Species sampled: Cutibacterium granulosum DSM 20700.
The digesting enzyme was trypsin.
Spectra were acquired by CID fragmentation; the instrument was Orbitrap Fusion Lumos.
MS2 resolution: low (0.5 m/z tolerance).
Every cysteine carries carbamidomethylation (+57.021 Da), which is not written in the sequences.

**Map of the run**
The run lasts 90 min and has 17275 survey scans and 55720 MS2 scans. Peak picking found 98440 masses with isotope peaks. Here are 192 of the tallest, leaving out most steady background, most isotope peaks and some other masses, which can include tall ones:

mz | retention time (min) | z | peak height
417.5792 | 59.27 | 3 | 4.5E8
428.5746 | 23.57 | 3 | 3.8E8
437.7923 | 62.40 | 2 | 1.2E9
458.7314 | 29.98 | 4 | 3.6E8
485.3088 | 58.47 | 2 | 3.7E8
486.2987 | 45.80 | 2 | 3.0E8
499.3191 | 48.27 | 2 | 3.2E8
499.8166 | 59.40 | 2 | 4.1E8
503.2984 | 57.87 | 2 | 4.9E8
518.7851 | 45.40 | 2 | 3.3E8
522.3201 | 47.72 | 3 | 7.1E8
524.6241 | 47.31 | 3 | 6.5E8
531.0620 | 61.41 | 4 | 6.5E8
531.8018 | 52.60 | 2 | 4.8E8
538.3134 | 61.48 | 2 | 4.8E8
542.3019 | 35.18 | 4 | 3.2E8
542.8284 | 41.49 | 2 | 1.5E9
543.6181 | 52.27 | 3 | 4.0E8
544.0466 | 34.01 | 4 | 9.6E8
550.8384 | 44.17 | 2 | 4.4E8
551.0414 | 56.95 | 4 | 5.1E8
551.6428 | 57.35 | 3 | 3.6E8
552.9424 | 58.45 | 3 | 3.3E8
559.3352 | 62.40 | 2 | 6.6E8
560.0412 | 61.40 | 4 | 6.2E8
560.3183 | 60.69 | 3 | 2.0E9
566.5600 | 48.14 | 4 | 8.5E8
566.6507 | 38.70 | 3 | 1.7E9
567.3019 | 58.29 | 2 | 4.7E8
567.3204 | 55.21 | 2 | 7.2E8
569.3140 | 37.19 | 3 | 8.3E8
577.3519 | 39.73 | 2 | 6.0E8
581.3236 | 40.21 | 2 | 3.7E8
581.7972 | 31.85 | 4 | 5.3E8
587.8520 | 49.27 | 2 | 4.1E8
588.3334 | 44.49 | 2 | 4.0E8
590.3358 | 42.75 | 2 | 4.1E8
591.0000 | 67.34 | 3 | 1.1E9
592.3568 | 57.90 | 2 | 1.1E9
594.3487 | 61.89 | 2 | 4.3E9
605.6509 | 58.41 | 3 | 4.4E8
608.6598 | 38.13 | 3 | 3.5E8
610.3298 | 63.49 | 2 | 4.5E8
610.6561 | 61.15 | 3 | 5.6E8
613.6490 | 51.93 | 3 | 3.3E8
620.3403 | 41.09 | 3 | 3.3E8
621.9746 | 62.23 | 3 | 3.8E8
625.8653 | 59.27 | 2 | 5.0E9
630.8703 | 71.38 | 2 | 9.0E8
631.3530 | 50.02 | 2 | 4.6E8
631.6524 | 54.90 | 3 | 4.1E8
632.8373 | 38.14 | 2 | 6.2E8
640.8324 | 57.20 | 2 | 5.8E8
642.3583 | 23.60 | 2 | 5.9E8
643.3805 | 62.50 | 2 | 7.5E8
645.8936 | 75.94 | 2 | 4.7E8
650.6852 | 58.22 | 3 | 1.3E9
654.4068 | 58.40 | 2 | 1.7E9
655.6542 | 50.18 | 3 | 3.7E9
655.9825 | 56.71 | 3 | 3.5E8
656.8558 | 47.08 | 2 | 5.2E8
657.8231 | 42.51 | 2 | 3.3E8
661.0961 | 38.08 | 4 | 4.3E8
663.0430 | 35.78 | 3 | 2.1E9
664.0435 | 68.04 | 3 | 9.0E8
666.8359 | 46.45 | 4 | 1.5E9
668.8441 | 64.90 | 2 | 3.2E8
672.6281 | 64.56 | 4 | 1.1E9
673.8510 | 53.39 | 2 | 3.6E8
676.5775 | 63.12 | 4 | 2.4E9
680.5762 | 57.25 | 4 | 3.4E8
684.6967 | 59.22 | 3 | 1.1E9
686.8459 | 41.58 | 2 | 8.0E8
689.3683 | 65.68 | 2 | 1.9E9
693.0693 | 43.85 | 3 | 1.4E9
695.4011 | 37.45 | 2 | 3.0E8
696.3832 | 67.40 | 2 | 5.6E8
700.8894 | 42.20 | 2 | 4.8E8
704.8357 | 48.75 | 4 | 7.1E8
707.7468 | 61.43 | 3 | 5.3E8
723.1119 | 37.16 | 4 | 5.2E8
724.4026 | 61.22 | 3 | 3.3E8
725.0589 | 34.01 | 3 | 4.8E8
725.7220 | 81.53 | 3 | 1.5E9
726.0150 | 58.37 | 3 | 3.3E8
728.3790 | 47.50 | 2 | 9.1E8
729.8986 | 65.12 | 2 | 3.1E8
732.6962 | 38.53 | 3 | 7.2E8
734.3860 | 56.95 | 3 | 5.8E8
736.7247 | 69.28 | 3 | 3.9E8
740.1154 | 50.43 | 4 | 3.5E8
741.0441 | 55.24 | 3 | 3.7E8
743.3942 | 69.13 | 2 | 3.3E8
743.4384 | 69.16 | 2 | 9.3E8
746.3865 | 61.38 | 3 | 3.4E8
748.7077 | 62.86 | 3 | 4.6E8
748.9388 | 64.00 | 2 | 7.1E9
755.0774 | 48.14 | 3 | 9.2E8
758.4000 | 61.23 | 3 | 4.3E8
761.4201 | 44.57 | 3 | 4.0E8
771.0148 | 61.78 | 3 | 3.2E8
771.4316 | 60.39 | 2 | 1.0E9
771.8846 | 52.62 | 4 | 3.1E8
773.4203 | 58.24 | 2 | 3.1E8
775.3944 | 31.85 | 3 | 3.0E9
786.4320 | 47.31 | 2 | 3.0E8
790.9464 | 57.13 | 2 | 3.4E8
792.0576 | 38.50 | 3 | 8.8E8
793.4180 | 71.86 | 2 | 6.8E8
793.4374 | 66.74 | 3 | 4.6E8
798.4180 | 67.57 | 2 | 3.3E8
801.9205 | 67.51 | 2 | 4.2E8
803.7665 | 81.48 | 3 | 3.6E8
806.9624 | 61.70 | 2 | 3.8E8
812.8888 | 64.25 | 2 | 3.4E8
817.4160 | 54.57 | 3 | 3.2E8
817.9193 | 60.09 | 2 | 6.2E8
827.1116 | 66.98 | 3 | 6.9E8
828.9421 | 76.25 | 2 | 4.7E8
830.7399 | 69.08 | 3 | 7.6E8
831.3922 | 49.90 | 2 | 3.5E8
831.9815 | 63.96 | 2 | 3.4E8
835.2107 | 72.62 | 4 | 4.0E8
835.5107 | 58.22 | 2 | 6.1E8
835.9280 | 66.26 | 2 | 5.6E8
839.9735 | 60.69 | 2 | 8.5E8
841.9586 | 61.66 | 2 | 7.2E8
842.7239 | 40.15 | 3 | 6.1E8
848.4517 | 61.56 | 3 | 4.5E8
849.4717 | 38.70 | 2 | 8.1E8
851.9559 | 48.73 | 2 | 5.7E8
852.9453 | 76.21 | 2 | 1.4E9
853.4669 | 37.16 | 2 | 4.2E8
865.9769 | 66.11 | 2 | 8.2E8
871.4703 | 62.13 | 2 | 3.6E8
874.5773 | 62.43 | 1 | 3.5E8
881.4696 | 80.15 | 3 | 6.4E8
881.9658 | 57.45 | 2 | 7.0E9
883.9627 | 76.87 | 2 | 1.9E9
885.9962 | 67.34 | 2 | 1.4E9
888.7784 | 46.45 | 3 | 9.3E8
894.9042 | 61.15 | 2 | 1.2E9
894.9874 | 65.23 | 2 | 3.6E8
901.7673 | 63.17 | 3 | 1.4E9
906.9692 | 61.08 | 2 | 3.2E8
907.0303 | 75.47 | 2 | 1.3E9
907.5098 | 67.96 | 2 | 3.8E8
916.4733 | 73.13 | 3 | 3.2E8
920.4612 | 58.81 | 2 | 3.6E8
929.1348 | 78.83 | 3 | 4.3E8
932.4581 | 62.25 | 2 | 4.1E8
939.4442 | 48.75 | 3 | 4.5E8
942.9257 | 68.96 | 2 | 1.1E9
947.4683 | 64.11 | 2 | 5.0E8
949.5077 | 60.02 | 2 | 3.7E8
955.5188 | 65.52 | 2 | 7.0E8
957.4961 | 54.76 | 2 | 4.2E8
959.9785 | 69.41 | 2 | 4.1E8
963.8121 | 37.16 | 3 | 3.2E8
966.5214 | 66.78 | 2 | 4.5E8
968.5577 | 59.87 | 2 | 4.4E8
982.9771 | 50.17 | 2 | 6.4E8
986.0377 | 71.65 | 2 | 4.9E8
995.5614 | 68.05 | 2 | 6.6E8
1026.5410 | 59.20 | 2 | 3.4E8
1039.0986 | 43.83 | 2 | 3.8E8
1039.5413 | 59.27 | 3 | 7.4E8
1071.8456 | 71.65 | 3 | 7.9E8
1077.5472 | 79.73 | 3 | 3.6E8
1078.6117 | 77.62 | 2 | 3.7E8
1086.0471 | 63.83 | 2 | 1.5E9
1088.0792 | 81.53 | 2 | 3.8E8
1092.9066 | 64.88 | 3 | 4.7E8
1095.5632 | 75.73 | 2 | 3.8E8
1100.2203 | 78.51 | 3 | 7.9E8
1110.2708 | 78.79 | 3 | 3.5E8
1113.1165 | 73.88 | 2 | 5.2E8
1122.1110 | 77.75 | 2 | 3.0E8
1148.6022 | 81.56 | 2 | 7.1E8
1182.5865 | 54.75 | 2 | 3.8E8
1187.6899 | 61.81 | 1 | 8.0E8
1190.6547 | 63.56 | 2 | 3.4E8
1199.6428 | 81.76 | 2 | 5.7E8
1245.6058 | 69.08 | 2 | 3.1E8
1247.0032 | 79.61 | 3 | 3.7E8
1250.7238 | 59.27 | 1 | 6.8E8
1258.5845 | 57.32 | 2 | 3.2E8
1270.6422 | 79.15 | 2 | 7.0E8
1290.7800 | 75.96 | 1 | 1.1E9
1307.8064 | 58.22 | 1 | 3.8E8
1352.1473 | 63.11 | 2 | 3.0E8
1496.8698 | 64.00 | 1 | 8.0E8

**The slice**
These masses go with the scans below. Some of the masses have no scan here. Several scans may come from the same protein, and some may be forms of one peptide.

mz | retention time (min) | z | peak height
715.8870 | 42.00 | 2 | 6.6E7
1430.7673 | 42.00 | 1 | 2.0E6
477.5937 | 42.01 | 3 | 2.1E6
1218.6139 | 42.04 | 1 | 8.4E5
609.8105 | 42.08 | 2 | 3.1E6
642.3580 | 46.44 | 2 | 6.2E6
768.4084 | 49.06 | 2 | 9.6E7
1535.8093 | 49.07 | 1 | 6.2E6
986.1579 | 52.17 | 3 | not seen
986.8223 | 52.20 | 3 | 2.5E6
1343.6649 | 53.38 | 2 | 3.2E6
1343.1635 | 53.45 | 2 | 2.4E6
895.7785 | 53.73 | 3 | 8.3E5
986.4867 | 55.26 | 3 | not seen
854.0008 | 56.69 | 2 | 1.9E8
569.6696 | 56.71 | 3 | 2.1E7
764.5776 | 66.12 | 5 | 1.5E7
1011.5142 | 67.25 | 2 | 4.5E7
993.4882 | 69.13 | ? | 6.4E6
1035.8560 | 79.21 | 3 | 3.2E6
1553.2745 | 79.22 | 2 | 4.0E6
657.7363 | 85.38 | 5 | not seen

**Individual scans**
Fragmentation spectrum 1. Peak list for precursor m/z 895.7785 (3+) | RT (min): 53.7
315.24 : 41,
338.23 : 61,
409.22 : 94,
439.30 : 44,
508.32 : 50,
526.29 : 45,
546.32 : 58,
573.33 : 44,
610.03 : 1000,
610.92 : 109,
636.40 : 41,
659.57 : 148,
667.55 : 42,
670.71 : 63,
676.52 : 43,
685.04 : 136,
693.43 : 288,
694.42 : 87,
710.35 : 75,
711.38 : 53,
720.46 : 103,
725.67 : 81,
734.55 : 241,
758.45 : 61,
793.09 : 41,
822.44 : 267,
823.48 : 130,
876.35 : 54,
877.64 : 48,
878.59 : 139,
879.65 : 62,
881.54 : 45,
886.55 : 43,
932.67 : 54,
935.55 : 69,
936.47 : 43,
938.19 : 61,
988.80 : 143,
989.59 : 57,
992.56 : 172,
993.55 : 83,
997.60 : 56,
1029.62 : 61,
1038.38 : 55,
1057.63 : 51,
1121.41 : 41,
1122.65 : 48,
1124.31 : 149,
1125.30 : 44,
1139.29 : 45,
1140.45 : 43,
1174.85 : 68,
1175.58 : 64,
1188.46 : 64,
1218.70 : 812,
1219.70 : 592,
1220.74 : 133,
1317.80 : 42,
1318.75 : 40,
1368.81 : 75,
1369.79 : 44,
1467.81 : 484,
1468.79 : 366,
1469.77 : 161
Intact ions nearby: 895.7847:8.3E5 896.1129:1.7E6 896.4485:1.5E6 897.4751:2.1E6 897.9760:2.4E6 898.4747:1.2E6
Fragment assignments: 338.23 y2 +YR | 409.22 y3 +A | 508.32 y4 +V | 636.40 y5 +Q | 693.43 y6 +G | 822.44 y7 +E | 935.55 y8 +I | 992.56 y9 +G | 1218.70 y11 +PE | 610.03 y11²⁺ | 1317.80 y12 +V | 659.57 y12²⁺ | 938.19 y17²⁺ | 988.80 y18²⁺ +T | 1124.31 y21²⁺ +GDV | 439.30 b3 +YFQ | 710.35 b6 +GDV | 1368.81 b12 | 685.04 b12²⁺ | 1467.81 b13 +V | 734.55 b13²⁺ | 932.67 b17²⁺ | 1139.29 b21²⁺ | 1174.85 b22²⁺ +A | 725.67 b13-H2O²⁺ | 694.42 y6 13C | 823.48 y7 13C | 936.47 y8 13C | 993.55 y9 13C | 1219.70 y11 13C | 1318.75 y12 13C | 1369.79 b12 13C | 1468.79 b13 13C
Peptide candidates:
1. YFQGDVTSNDKIVPEGIEGQVAYR	secure
From: Inosine-5'-monophosphate dehydrogenase (guaB, U1EX47)

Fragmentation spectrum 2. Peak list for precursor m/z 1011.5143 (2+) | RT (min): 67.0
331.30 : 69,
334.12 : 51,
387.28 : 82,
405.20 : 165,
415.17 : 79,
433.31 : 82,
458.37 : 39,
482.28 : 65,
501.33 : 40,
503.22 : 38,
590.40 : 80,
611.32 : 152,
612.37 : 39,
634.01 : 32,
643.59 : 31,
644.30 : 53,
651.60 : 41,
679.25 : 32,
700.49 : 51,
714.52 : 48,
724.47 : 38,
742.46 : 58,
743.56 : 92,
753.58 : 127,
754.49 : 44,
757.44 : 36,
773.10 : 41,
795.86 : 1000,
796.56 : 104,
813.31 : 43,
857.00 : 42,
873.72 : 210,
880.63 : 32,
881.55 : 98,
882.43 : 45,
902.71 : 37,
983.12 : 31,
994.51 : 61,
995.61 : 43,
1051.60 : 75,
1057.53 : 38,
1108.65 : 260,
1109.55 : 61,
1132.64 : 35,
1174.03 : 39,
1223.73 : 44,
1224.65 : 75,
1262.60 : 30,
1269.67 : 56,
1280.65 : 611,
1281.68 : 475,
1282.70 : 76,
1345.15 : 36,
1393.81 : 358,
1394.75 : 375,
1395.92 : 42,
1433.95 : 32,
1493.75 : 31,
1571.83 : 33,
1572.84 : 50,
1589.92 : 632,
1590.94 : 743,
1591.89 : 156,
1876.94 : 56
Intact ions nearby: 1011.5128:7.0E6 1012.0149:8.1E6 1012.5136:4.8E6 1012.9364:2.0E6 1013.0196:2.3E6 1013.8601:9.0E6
Fragment assignments: 331.30 y3 +IAK | 503.22 y5 +GD | 590.40 y6 +S | 753.58 y7 +Y | 881.55 y8 +Q | 994.51 y9 +L | 1051.60 y10 +G | 1108.65 y11 +G | 1223.73 y12 +D | 1280.65 y13 +G | 1393.81 y14 +I | 1589.92 y16 +PV | 795.86 y16²⁺ | 873.72 y18²⁺ +GV | 334.12 b3 +EFG | 433.31 b4 +V | 742.46 b7 +PVI | 1269.67 b13 | 1262.60 y13-H2O | 1571.83 y16-H2O | 1572.84 y16-NH3 | 415.17 b4-H2O | 611.32 b6-H2O | 724.47 b7-H2O | 405.20 a4 | 714.52 a7 | 754.49 y7 13C | 882.43 y8 13C | 995.61 y9 13C | 1109.55 y11 13C | 1281.68 y13 13C | 1394.75 y14 13C | 1590.94 y16 13C
Peptide candidates:
1. EFGVPVIGDGGLQYSGDIAK	secure
From: Inosine-5'-monophosphate dehydrogenase (guaB, U1EX47)

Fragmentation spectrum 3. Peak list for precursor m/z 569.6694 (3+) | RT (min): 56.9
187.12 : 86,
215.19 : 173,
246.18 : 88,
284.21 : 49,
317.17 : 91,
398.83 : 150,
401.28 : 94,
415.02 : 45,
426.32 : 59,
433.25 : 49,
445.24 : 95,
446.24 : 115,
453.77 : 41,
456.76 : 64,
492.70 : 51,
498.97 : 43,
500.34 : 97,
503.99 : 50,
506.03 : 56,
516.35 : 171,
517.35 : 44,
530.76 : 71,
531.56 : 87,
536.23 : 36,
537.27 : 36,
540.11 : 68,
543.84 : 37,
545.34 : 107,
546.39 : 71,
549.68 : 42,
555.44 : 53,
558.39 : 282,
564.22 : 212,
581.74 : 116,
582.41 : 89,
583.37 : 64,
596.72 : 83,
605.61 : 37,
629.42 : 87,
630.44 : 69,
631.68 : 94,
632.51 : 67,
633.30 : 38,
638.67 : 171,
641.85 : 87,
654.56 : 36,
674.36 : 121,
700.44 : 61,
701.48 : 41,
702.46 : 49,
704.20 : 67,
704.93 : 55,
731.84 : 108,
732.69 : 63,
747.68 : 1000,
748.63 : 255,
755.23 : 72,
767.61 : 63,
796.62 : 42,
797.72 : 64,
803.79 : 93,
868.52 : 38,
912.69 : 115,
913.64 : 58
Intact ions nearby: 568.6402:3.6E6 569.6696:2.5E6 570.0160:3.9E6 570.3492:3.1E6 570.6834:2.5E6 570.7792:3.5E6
Fragment assignments: 246.18 y2 +AR | 317.17 y3 +A | 445.24 y4 +Q | 516.35 y5 +A | 629.42 y6 +I | 700.44 y7 +A | 401.28 y8²⁺ +T | 641.85 y13²⁺ | 426.32 b5 | 582.41 b7 +GV | 453.77 b10²⁺ +PQV | 596.72 b13²⁺ +TAI | 731.84 b16²⁺ +AQA | 517.35 y5 13C
Peptide candidates:
1. VVAGVGVPQVTAIAQAAR	secure
From: Inosine-5'-monophosphate dehydrogenase (guaB, U1EX47)

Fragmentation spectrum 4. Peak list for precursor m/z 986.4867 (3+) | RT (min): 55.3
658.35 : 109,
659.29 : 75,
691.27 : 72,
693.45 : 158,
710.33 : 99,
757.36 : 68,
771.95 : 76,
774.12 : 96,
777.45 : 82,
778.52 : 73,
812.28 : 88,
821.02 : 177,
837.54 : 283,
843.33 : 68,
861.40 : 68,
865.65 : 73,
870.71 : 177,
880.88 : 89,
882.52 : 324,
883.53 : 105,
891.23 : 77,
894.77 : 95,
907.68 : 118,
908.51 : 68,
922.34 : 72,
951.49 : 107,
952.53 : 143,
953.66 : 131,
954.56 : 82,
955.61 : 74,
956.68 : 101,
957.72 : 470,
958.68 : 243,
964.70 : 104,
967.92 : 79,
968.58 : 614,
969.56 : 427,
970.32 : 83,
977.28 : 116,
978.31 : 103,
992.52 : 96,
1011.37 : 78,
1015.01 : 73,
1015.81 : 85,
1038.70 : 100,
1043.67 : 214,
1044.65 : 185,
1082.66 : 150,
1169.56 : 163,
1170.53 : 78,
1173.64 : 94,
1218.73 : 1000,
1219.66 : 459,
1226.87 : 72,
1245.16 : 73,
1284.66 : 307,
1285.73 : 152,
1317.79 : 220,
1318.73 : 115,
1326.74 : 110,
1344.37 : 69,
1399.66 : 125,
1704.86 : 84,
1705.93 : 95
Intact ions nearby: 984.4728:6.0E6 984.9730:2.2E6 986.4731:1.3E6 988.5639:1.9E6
Relative to scan 1, this peptide measures about 272.12 Da heavier. Shared peaks include scan 1's y6, y9, y11 and y12. Shifted by that mass, divided by the ion's charge: scan 1's b12²⁺ to 821.02 (b14²⁺ here), b13²⁺ to 870.71 (b15²⁺ here).
Fragment assignments: 693.45 y6 | 992.52 y9 +GIE | 1218.73 y11 +PE | 1317.79 y12 +V | 837.54 y15²⁺ +DKI | 1038.70 y19²⁺ | 710.33 b5 | 882.52 b7 +GD | 1082.66 b9 +VT | 1169.56 b10 +S | 1284.66 b11 +N(deam) | 1399.66 b12 +D | 821.02 b14²⁺ +KI | 870.71 b15²⁺ +V | 883.53 b7 13C | 1170.53 b10 13C | 1219.66 y11 13C | 1285.73 b11 13C | 1318.73 y12 13C
Peptide candidates:
1. DRYFQGDVTSN(deam)DKIVPEGIEGQVAYR	probable
From: Inosine-5'-monophosphate dehydrogenase (guaB, U1EX47)

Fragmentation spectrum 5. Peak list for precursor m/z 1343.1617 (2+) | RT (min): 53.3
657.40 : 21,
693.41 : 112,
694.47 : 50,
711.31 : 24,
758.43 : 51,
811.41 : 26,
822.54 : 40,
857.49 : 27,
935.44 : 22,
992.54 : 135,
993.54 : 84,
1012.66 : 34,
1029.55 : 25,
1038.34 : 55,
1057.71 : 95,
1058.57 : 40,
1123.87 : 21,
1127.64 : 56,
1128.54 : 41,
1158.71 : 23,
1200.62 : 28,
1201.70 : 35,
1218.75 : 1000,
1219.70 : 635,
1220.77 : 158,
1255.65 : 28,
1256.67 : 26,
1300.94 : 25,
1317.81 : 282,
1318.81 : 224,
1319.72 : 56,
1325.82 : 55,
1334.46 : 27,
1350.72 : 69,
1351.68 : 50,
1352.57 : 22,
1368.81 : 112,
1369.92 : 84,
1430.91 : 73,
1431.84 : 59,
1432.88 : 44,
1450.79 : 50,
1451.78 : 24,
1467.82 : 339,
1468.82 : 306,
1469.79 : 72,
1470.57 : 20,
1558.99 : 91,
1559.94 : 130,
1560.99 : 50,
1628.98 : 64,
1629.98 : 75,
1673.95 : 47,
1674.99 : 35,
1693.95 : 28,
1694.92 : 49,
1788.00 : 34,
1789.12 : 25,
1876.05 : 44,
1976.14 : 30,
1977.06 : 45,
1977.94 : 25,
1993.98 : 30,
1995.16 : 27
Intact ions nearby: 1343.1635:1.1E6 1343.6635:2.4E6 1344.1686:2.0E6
Same neutral mass as scan 1, at another charge and at about the same time. Shared peaks include that scan's b12, b13, y7, y9, y11 and y12.
Fragment assignments: 822.54 y7 | 992.54 y9 +GI | 1218.75 y11 +PE | 1317.81 y12 +V | 1430.91 y13 +I | 1558.99 y14 +K | 1673.95 y15 +D | 1788.00 y16 +N | 1038.34 y19²⁺ +VTS | 811.41 b7 | 1012.66 b9 +SN | 1127.64 b10 +D | 1255.65 b11 +K | 1368.81 b12 +I | 1467.82 b13 +V | 1693.95 b15 +PE | 1201.70 y11-NH3 | 1350.72 b12-H2O | 1450.79 b13-NH3 | 693.41 b6-NH3 or y6 | 1334.46 precursor-H2O²⁺ | 993.54 y9 13C | 1128.54 b10 13C | 1219.70 y11 13C | 1256.67 b11 13C | 1318.81 y12 13C | 1369.92 b12 13C | 1431.84 y13 13C | 1451.78 b13-NH3 13C | 1468.82 b13 13C | 1674.99 y15 13C | 1789.12 y16 13C
Peptide candidates:
1. YFQGDVTSNDKIVPEGIEGQVAYR	secure
From: Inosine-5'-monophosphate dehydrogenase (guaB, U1EX47)

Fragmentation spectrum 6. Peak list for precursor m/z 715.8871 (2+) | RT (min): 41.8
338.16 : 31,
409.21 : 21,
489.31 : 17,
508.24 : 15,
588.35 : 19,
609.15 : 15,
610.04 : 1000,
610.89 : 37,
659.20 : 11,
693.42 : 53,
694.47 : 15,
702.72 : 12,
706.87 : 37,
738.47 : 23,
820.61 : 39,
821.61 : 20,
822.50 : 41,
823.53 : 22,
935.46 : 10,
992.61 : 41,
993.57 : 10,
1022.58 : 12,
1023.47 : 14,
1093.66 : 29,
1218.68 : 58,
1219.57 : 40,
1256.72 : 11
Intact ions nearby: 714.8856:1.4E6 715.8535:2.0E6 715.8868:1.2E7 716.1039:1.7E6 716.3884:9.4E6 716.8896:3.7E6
Against scan 5, the neutral mass is about 1254.55 Da lighter. Shared peaks include that scan's y7, y9 and y11.
Fragment assignments: 338.16 y2 +YR | 409.21 y3 +A | 693.42 y6 +GQV | 822.50 y7 +E | 992.61 y9 +GI | 1218.68 y11 +PE | 610.04 y11²⁺ | 738.47 b7 | 1022.58 b10 +GQV | 1093.66 b11 +A | 1256.72 b12 +Y | 706.87 precursor-H2O²⁺ | 694.47 y6 13C | 823.53 y7 13C | 993.57 y9 13C | 1219.57 y11 13C
Peptide candidates:
1. IVPEGIEGQVAYR	secure
From: Inosine-5'-monophosphate dehydrogenase (guaB, U1EX47)

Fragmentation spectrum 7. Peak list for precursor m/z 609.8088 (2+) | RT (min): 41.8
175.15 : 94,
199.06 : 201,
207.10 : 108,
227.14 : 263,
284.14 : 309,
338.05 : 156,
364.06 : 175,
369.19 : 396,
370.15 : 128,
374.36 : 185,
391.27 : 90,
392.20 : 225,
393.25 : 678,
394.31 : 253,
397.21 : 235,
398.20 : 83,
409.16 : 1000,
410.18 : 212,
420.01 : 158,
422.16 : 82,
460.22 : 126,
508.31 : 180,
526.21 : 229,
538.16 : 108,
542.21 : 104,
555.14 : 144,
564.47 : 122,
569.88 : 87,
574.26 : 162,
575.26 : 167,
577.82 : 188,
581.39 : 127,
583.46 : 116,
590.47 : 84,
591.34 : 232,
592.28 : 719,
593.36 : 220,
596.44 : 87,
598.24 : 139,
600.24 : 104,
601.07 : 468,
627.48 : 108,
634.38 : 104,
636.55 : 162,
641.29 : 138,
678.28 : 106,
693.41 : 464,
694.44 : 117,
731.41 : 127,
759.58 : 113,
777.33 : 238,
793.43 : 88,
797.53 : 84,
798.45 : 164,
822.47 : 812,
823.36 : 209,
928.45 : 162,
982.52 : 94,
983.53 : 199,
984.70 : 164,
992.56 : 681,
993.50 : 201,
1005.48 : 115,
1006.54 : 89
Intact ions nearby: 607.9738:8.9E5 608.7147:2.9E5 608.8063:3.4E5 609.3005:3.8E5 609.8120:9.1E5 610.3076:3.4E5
Compared with scan 6, this peptide measures about 212.16 Da lighter. Shared peaks include scan 6's y3, y6, y7 and y9. Shifted by that mass: scan 6's b7 to 526.21 (b5 here).
Fragment assignments: 175.15 y1 +R | 409.16 y3 +AY | 508.31 y4 +V | 693.41 y6 +GQ | 822.47 y7 +E | 992.56 y9 +GI | 227.14 b2 +PE | 284.14 b3 +G | 397.21 b4 +I | 526.21 b5 +E | 391.27 y3-H2O | 392.20 y3-NH3 | 793.43 b8-NH3 | 199.06 a2 | 369.19 a4 | 601.07 precursor-H2O²⁺ | 398.20 b4 13C | 410.18 y3 13C | 694.44 y6 13C | 823.36 y7 13C | 993.50 y9 13C
Peptide candidates:
1. PEGIEGQVAYR	secure
From: Inosine-5'-monophosphate dehydrogenase (guaB, U1EX47)

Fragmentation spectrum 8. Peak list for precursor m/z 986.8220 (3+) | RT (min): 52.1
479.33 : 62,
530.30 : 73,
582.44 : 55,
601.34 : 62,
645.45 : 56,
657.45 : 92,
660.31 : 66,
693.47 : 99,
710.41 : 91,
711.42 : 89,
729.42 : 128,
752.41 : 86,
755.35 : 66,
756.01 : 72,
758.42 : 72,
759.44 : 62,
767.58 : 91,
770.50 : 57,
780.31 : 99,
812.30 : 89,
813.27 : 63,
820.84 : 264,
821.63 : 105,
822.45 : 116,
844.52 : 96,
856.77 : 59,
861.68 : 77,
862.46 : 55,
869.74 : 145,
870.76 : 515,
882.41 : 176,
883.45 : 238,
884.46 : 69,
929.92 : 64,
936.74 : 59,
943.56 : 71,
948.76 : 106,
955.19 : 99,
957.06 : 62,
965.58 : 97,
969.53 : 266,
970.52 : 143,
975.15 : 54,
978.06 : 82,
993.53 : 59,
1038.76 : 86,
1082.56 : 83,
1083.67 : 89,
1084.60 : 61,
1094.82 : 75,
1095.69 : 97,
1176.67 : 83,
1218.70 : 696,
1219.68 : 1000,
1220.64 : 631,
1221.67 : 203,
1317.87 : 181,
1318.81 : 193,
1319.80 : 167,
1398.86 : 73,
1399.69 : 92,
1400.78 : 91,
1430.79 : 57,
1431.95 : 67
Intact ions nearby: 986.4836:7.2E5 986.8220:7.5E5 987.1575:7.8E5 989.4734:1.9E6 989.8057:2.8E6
Fragment assignments: 693.47 y6 | 822.45 y7 +E | 1218.70 y11 | 1317.87 y12 +V | 1430.79 y13 +I | 780.31 y14²⁺ +K | 1095.69 y20²⁺ | 582.44 b4 | 710.41 b5 +Q | 882.41 b7 +GD | 1082.56 b9 +VT | 820.84 b14²⁺
Peptide candidates:
1. DRYFQGDVTSNDKIVPEGIEGQVAYR via the M+2 peak	uncertain
2. DRYFQGDVTSN(deam)DKIVPEGIEGQVAYR via the M+1 peak	outside chance
From: Inosine-5'-monophosphate dehydrogenase (guaB, U1EX47)

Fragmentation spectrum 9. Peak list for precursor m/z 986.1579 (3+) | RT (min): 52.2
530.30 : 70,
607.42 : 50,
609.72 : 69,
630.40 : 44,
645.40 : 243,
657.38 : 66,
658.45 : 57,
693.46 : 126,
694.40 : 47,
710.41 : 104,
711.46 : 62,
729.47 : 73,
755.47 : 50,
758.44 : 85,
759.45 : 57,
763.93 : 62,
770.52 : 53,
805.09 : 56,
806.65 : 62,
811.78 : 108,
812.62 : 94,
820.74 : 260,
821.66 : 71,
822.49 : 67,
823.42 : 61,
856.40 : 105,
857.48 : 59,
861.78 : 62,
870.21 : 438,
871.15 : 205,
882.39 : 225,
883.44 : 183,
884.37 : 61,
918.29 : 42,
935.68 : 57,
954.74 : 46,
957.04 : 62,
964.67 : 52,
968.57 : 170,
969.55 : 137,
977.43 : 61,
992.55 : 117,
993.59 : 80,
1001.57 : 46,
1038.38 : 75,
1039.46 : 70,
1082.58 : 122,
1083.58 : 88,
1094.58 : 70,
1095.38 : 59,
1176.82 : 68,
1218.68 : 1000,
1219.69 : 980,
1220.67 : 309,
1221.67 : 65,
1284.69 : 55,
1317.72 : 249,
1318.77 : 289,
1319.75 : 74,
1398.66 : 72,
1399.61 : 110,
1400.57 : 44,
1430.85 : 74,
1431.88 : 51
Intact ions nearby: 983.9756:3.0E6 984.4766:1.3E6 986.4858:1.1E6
Compared with scan 4, this peptide measures about 0.99 Da lighter. Recurring here: scan 4's b7, b9, b14²⁺, b15²⁺, y6, y9, y11 and y12.
Fragment assignments: 693.46 y6 | 935.68 y8 +IE | 992.55 y9 +G | 1218.68 y11 +PE | 1317.72 y12 +V | 1430.85 y13 +I | 710.41 b5 | 882.39 b7 +GD | 1082.58 b9 +VT | 1398.66 b12 +SND | 763.93 b13²⁺ +K | 820.74 b14²⁺ +I | 870.21 b15²⁺ +V | 694.40 y6 13C | 711.46 b5 13C | 993.59 y9 13C | 1083.58 b9 13C | 1431.88 y13 13C
Peptide candidates:
1. DRYFQGDVTSNDKIVPEGIEGQVAYR	secure
From: Inosine-5'-monophosphate dehydrogenase (guaB, U1EX47)

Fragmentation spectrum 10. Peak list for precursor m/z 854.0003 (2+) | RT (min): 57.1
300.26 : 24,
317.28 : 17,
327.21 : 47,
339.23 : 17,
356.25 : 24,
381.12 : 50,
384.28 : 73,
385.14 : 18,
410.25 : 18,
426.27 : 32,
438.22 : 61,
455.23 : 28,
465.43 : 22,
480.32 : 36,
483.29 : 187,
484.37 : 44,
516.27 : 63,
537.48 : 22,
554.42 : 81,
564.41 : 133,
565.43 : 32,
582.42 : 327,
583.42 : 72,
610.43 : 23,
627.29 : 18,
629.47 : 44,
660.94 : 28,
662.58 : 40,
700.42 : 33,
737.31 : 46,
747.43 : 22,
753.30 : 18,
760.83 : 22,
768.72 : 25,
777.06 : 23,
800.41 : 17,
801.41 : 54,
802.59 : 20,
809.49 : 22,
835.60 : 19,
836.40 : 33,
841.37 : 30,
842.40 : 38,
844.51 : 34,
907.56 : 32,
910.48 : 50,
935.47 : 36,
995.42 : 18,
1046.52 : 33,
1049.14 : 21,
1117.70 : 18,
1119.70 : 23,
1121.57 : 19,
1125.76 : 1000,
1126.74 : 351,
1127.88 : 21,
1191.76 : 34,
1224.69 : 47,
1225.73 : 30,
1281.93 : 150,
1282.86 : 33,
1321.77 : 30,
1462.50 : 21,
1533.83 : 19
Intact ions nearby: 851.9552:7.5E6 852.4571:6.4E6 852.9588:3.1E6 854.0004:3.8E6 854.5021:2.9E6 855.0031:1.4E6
The same neutral mass as scan 3, at another charge and at about the same time. Recurring here: scan 3's b5, b7, y3, y5, y6 and y7.
Fragment assignments: 317.28 y3 +AAR | 516.27 y5 +AQ | 629.47 y6 +I | 700.42 y7 +A | 801.41 y8 +T | 1125.76 y11 +PQV | 1224.69 y12 +V | 1281.93 y13 +G | 327.21 b4 | 426.27 b5 +V | 483.29 b6 +G | 582.42 b7 +V | 1191.76 b13 | 300.26 y3-NH3 | 465.43 b6-H2O | 564.41 b7-H2O | 455.23 a6 | 554.42 a7 | 484.37 b6 13C | 565.43 b7-H2O 13C | 583.42 b7 13C | 802.59 y8 13C | 1126.74 y11 13C | 1225.73 y12 13C | 1282.86 y13 13C
Peptide candidates:
1. VVAGVGVPQVTAIAQAAR	secure
From: Inosine-5'-monophosphate dehydrogenase (guaB, U1EX47)

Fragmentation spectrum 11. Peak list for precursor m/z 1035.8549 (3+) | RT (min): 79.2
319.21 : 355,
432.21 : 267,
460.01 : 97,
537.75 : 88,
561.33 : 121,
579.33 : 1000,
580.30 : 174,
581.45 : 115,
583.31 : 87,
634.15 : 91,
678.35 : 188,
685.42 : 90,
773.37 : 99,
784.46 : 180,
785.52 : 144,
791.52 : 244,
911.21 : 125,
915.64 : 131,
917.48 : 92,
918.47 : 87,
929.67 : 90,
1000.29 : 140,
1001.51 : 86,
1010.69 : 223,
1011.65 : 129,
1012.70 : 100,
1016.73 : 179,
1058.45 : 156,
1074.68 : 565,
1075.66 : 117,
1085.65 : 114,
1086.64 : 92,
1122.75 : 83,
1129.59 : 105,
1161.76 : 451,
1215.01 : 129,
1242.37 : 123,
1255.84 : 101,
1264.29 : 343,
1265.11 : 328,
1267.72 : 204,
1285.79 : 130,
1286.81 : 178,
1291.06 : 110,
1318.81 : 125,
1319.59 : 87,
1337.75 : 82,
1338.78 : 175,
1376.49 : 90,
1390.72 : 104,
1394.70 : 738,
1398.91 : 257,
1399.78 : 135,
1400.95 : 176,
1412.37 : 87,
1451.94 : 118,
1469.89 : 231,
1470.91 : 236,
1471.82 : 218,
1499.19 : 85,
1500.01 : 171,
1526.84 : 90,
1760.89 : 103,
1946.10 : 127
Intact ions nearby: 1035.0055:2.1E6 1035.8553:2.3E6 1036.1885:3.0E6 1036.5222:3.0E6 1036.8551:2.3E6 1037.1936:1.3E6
Fragment assignments: 319.21 y3 +N(deam)GK | 432.21 y4 +I | 579.33 y5 +F | 678.35 y6 +V | 791.52 y7 +L | 1074.68 y10 +PGE | 911.21 y17²⁺ | 1376.49 y27²⁺ | 685.42 b8 | 784.46 b9 +V | 915.64 b10 +M | 1085.65 b12 +LG | 1285.79 b14 +SL | 1398.91 b15 +L | 1469.89 b16 +A | 1526.84 b17 +G | 1016.73 b21²⁺ | 1215.01 b25²⁺ | 1264.29 b26²⁺ +V | 1337.75 b27²⁺ +F | 1451.94 b29²⁺ +IN(deam) | 561.33 y5-H2O | 1338.78 y26-H2O²⁺ | 1267.72 b14-H2O | 1161.76 y11 or y22²⁺ | 580.30 y5 13C | 1075.66 y10 13C | 1086.64 b12 13C | 1399.78 b15 13C | 1470.91 b16 13C
Peptide candidates:
1. ALVAGADSVMLGSLLAGCEESPGELVFIN(deam)GK	probable
From: Inosine-5'-monophosphate dehydrogenase (guaB, U1EX47)

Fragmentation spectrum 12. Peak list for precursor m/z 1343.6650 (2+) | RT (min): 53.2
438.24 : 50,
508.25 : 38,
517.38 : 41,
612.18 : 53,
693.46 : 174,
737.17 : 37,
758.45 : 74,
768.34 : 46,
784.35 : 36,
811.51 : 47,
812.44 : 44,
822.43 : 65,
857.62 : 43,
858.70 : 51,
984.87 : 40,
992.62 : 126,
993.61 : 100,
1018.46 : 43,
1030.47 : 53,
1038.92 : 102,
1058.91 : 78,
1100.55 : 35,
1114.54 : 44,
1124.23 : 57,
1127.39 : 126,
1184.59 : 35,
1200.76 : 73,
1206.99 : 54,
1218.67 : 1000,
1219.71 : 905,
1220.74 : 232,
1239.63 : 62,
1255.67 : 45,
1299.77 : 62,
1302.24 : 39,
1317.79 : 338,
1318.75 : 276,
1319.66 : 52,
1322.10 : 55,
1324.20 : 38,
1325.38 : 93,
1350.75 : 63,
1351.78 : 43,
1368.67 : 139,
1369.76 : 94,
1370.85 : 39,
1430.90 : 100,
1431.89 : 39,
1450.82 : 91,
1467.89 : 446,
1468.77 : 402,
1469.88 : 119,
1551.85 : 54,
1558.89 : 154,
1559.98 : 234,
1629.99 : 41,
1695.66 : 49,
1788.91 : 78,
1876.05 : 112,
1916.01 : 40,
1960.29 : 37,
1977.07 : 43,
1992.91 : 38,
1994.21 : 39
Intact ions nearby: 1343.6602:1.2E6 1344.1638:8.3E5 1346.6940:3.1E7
Fragment assignments: 508.25 y4 | 693.46 y6 +GQ | 822.43 y7 +E | 992.62 y9 +GI | 1218.67 y11 +PE | 1317.79 y12 +V | 1430.90 y13 +I | 1558.89 y14 +K | 1124.23 y21²⁺ | 811.51 b7 | 1127.39 b10 +SND | 1255.67 b11 +K | 1368.67 b12 +I | 1467.89 b13 +V | 1992.91 b18 | 1200.76 y11-H2O | 1299.77 y12-H2O | 1350.75 b12-H2O | 1450.82 b13-NH3 | 993.61 y9 13C | 1219.71 y11 13C | 1318.75 y12 13C | 1369.76 b12 13C | 1431.89 y13 13C | 1468.77 b13 13C
Peptide candidates:
1. YFQGDVTSNDKIVPEGIEGQVAYR via the M+1 peak	probable
From: Inosine-5'-monophosphate dehydrogenase (guaB, U1EX47)

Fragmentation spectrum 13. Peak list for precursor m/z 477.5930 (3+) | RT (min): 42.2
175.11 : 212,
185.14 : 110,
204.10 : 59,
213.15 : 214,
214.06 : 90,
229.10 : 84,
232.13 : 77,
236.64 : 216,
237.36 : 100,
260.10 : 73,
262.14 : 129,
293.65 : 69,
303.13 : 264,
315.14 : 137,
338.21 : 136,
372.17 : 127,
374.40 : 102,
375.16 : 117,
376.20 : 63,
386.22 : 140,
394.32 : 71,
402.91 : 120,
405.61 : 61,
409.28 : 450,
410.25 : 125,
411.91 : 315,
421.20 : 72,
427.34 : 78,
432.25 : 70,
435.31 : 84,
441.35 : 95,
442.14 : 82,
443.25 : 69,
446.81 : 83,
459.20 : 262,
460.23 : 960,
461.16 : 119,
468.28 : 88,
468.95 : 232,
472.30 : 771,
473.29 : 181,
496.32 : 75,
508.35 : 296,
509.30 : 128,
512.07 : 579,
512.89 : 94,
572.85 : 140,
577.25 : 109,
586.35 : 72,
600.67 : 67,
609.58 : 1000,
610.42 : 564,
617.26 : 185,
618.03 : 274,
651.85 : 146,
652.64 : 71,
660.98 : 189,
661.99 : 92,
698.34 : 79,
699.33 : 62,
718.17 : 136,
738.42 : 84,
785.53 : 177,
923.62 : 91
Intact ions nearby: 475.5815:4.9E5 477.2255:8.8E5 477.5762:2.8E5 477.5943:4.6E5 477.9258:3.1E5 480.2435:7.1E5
Same neutral mass as scan 6, at another charge and at about the same time. The peaks in common include that scan's b7, y2 and y3.
Fragment assignments: 175.11 y1 +R | 338.21 y2 +Y | 409.28 y3 +A | 508.35 y4 +V | 411.91 y7²⁺ +EGQ | 213.15 b2 +IV | 496.32 b5 +PEG | 738.42 b7 +IE | 923.62 b9 +GQ | 512.07 b10²⁺ +V | 402.91 y7-H2O²⁺ | 421.20 b4-H2O | 185.14 a2 | 468.28 y8²⁺ or a5 | 609.58 y11²⁺ or b6 | 410.25 y3 13C | 509.30 y4 13C
Peptide candidates:
1. IVPEGIEGQVAYR	secure
From: Inosine-5'-monophosphate dehydrogenase (guaB, U1EX47)

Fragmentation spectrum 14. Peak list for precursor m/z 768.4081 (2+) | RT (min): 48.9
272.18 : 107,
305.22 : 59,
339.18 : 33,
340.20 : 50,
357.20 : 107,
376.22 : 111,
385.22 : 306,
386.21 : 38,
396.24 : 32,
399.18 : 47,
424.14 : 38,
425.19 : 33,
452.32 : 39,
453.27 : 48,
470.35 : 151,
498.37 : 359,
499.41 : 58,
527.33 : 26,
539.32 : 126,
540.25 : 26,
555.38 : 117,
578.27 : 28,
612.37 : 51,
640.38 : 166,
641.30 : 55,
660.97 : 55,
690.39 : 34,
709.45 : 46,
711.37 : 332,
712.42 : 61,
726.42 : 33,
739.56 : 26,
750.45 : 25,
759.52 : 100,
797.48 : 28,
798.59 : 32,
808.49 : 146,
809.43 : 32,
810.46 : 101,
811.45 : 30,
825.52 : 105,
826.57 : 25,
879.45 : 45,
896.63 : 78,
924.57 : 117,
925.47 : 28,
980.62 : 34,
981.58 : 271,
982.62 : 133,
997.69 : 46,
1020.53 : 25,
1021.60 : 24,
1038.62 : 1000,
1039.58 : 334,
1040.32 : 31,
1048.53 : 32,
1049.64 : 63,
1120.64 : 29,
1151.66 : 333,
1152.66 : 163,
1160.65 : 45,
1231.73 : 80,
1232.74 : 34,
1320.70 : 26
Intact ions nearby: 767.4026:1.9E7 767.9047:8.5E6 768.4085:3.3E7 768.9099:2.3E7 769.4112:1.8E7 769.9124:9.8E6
Fragment assignments: 305.22 y3 +GTK | 376.22 y4 +A | 539.32 y5 +Y | 640.38 y6 +T | 711.37 y7 +A | 810.46 y8 +V | 924.57 y9 +N | 981.58 y10 +G | 1038.62 y11 +G | 1151.66 y12 +I | 690.39 y14²⁺ +DI | 272.18 b3 +GVD | 385.22 b4 +I | 498.37 b5 +I | 555.38 b6 +G | 612.37 b7 +G | 726.42 b8 +N | 825.52 b9 +V | 896.63 b10 +A | 997.69 b11 +T | 1160.65 b12 +Y | 1231.73 b13 +A | 1020.53 y11-H2O | 709.45 b8-NH3 | 808.49 b9-NH3 | 879.45 b10-NH3 | 980.62 b11-NH3 | 357.20 a4 | 470.35 a5 | 527.33 a6 | 797.48 a9 | 759.52 precursor-H2O²⁺ | 386.21 b4 13C | 499.41 b5 13C | 540.25 y5 13C | 641.30 y6 13C | 712.42 y7 13C | 809.43 b9-NH3 13C | 811.45 y8 13C | 826.57 b9 13C | 925.47 y9 13C | 982.62 y10 13C | 1039.58 y11 13C | 1152.66 y12 13C | 1232.74 b13 13C
Peptide candidates:
1. GVDIIGGNVATYAGTK	secure
From: Inosine-5'-monophosphate dehydrogenase (guaB, U1EX47)

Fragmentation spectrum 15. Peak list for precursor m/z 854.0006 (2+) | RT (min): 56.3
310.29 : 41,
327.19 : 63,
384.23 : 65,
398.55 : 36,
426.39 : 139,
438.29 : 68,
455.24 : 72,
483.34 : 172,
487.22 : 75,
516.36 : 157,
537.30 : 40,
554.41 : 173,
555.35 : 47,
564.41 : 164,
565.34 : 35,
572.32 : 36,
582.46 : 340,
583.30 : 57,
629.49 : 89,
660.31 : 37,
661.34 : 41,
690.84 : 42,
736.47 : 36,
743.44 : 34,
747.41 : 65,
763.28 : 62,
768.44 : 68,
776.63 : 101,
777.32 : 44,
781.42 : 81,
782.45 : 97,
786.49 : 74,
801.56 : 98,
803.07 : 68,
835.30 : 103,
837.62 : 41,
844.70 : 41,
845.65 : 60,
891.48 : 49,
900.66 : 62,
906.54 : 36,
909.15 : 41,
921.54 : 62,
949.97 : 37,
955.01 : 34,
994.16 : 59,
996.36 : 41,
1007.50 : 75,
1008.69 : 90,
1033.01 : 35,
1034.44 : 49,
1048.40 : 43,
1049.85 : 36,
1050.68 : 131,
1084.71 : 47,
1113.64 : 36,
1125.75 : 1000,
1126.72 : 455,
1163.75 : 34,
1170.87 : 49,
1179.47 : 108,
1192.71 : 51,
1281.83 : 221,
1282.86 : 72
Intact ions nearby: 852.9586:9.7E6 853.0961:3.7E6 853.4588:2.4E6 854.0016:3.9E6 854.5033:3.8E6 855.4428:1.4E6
The same neutral mass as scan 3, in a different charge state. Recurring here: scan 3's b5, b7, y5 and y6.
Fragment assignments: 516.36 y5 | 629.49 y6 +I | 801.56 y8 +TA | 900.66 y9 +V | 1125.75 y11 +PQ | 1281.83 y13 +GV | 327.19 b4 | 426.39 b5 +V | 483.34 b6 +G | 582.46 b7 +V | 906.54 b10 +PQV | 564.41 b7-H2O | 1050.68 a12 | 554.41 a7 or y11-H2O²⁺ | 565.34 b7-H2O 13C | 583.30 b7 13C | 1126.72 y11 13C | 1282.86 y13 13C
Peptide candidates:
1. VVAGVGVPQVTAIAQAAR	secure
From: Inosine-5'-monophosphate dehydrogenase (guaB, U1EX47)

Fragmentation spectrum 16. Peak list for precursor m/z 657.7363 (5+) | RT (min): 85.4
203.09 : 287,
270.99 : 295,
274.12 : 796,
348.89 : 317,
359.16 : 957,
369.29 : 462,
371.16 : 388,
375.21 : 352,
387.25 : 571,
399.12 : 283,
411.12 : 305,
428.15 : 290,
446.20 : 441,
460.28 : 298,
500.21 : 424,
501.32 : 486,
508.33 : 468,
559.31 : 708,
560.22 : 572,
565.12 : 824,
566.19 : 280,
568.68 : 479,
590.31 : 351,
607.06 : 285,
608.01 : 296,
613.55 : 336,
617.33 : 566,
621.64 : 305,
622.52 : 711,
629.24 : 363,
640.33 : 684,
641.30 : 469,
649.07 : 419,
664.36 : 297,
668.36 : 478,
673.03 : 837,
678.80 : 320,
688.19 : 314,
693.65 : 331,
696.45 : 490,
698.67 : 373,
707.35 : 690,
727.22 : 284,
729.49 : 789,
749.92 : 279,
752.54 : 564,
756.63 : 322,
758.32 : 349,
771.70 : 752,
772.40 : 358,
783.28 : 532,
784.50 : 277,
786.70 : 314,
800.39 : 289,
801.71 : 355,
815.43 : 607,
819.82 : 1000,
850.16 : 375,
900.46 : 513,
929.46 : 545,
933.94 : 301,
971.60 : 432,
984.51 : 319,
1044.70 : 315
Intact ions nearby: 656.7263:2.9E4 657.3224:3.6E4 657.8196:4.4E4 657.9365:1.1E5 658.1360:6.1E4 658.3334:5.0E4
Fragment assignments: 607.06 y16³⁺ | 786.70 y21³⁺ | 203.09 b2 +AM | 274.12 b3 +A | 387.25 b4 +L | 500.21 b5 +I | 629.24 b6 +E | 758.32 b7 +E | 815.43 b8 +G
Peptide candidates:
1. AMALIEEGIDLIVVDTAHGHTQGELDMIHR	favoured
From: Inosine-5'-monophosphate dehydrogenase (guaB, U1EX47), if the peptide is right

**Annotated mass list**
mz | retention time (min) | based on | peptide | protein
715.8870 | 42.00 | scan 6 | IVPEGIEGQVAYR | guaB
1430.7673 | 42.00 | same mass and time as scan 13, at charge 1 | IVPEGIEGQVAYR | guaB
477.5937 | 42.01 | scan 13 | IVPEGIEGQVAYR | guaB
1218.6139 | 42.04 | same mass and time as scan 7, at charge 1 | PEGIEGQVAYR | guaB
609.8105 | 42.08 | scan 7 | PEGIEGQVAYR | guaB
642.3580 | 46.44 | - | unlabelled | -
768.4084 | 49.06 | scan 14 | GVDIIGGNVATYAGTK | guaB
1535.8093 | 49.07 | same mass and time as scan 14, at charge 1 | GVDIIGGNVATYAGTK | guaB
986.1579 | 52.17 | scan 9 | DRYFQGDVTSNDKIVPEGIEGQVAYR | guaB
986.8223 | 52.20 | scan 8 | DRYFQGDVTSNDKIVPEGIEGQVAYR via the M+2 peak (uncertain) | guaB
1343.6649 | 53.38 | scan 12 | YFQGDVTSNDKIVPEGIEGQVAYR via the M+1 peak | guaB
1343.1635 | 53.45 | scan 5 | YFQGDVTSNDKIVPEGIEGQVAYR | guaB
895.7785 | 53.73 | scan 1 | YFQGDVTSNDKIVPEGIEGQVAYR | guaB
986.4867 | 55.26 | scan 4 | DRYFQGDVTSN(deam)DKIVPEGIEGQVAYR | guaB
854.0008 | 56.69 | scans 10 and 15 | VVAGVGVPQVTAIAQAAR | guaB
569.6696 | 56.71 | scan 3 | VVAGVGVPQVTAIAQAAR | guaB
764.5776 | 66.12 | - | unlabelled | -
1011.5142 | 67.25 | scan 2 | EFGVPVIGDGGLQYSGDIAK | guaB
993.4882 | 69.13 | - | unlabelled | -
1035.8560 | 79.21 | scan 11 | ALVAGADSVMLGSLLAGCEESPGELVFIN(deam)GK | guaB
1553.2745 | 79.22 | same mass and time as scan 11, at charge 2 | ALVAGADSVMLGSLLAGCEESPGELVFIN(deam)GK | guaB
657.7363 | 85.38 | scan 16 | AMALIEEGIDLIVVDTAHGHTQGELDMIHR (uncertain) | guaB, if the peptide is right

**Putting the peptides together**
- Scans 1, 2, 3, 4, 5, 6, 7, 8, 9, 10, 11, 12, 13, 14 and 15: 8 peptides of Inosine-5'-monophosphate dehydrogenase (guaB, U1EX47). These scans cover residues 277-292, 316-333, 337-387 and 413-438 of its 501 residues. Scan 16 may belong here too.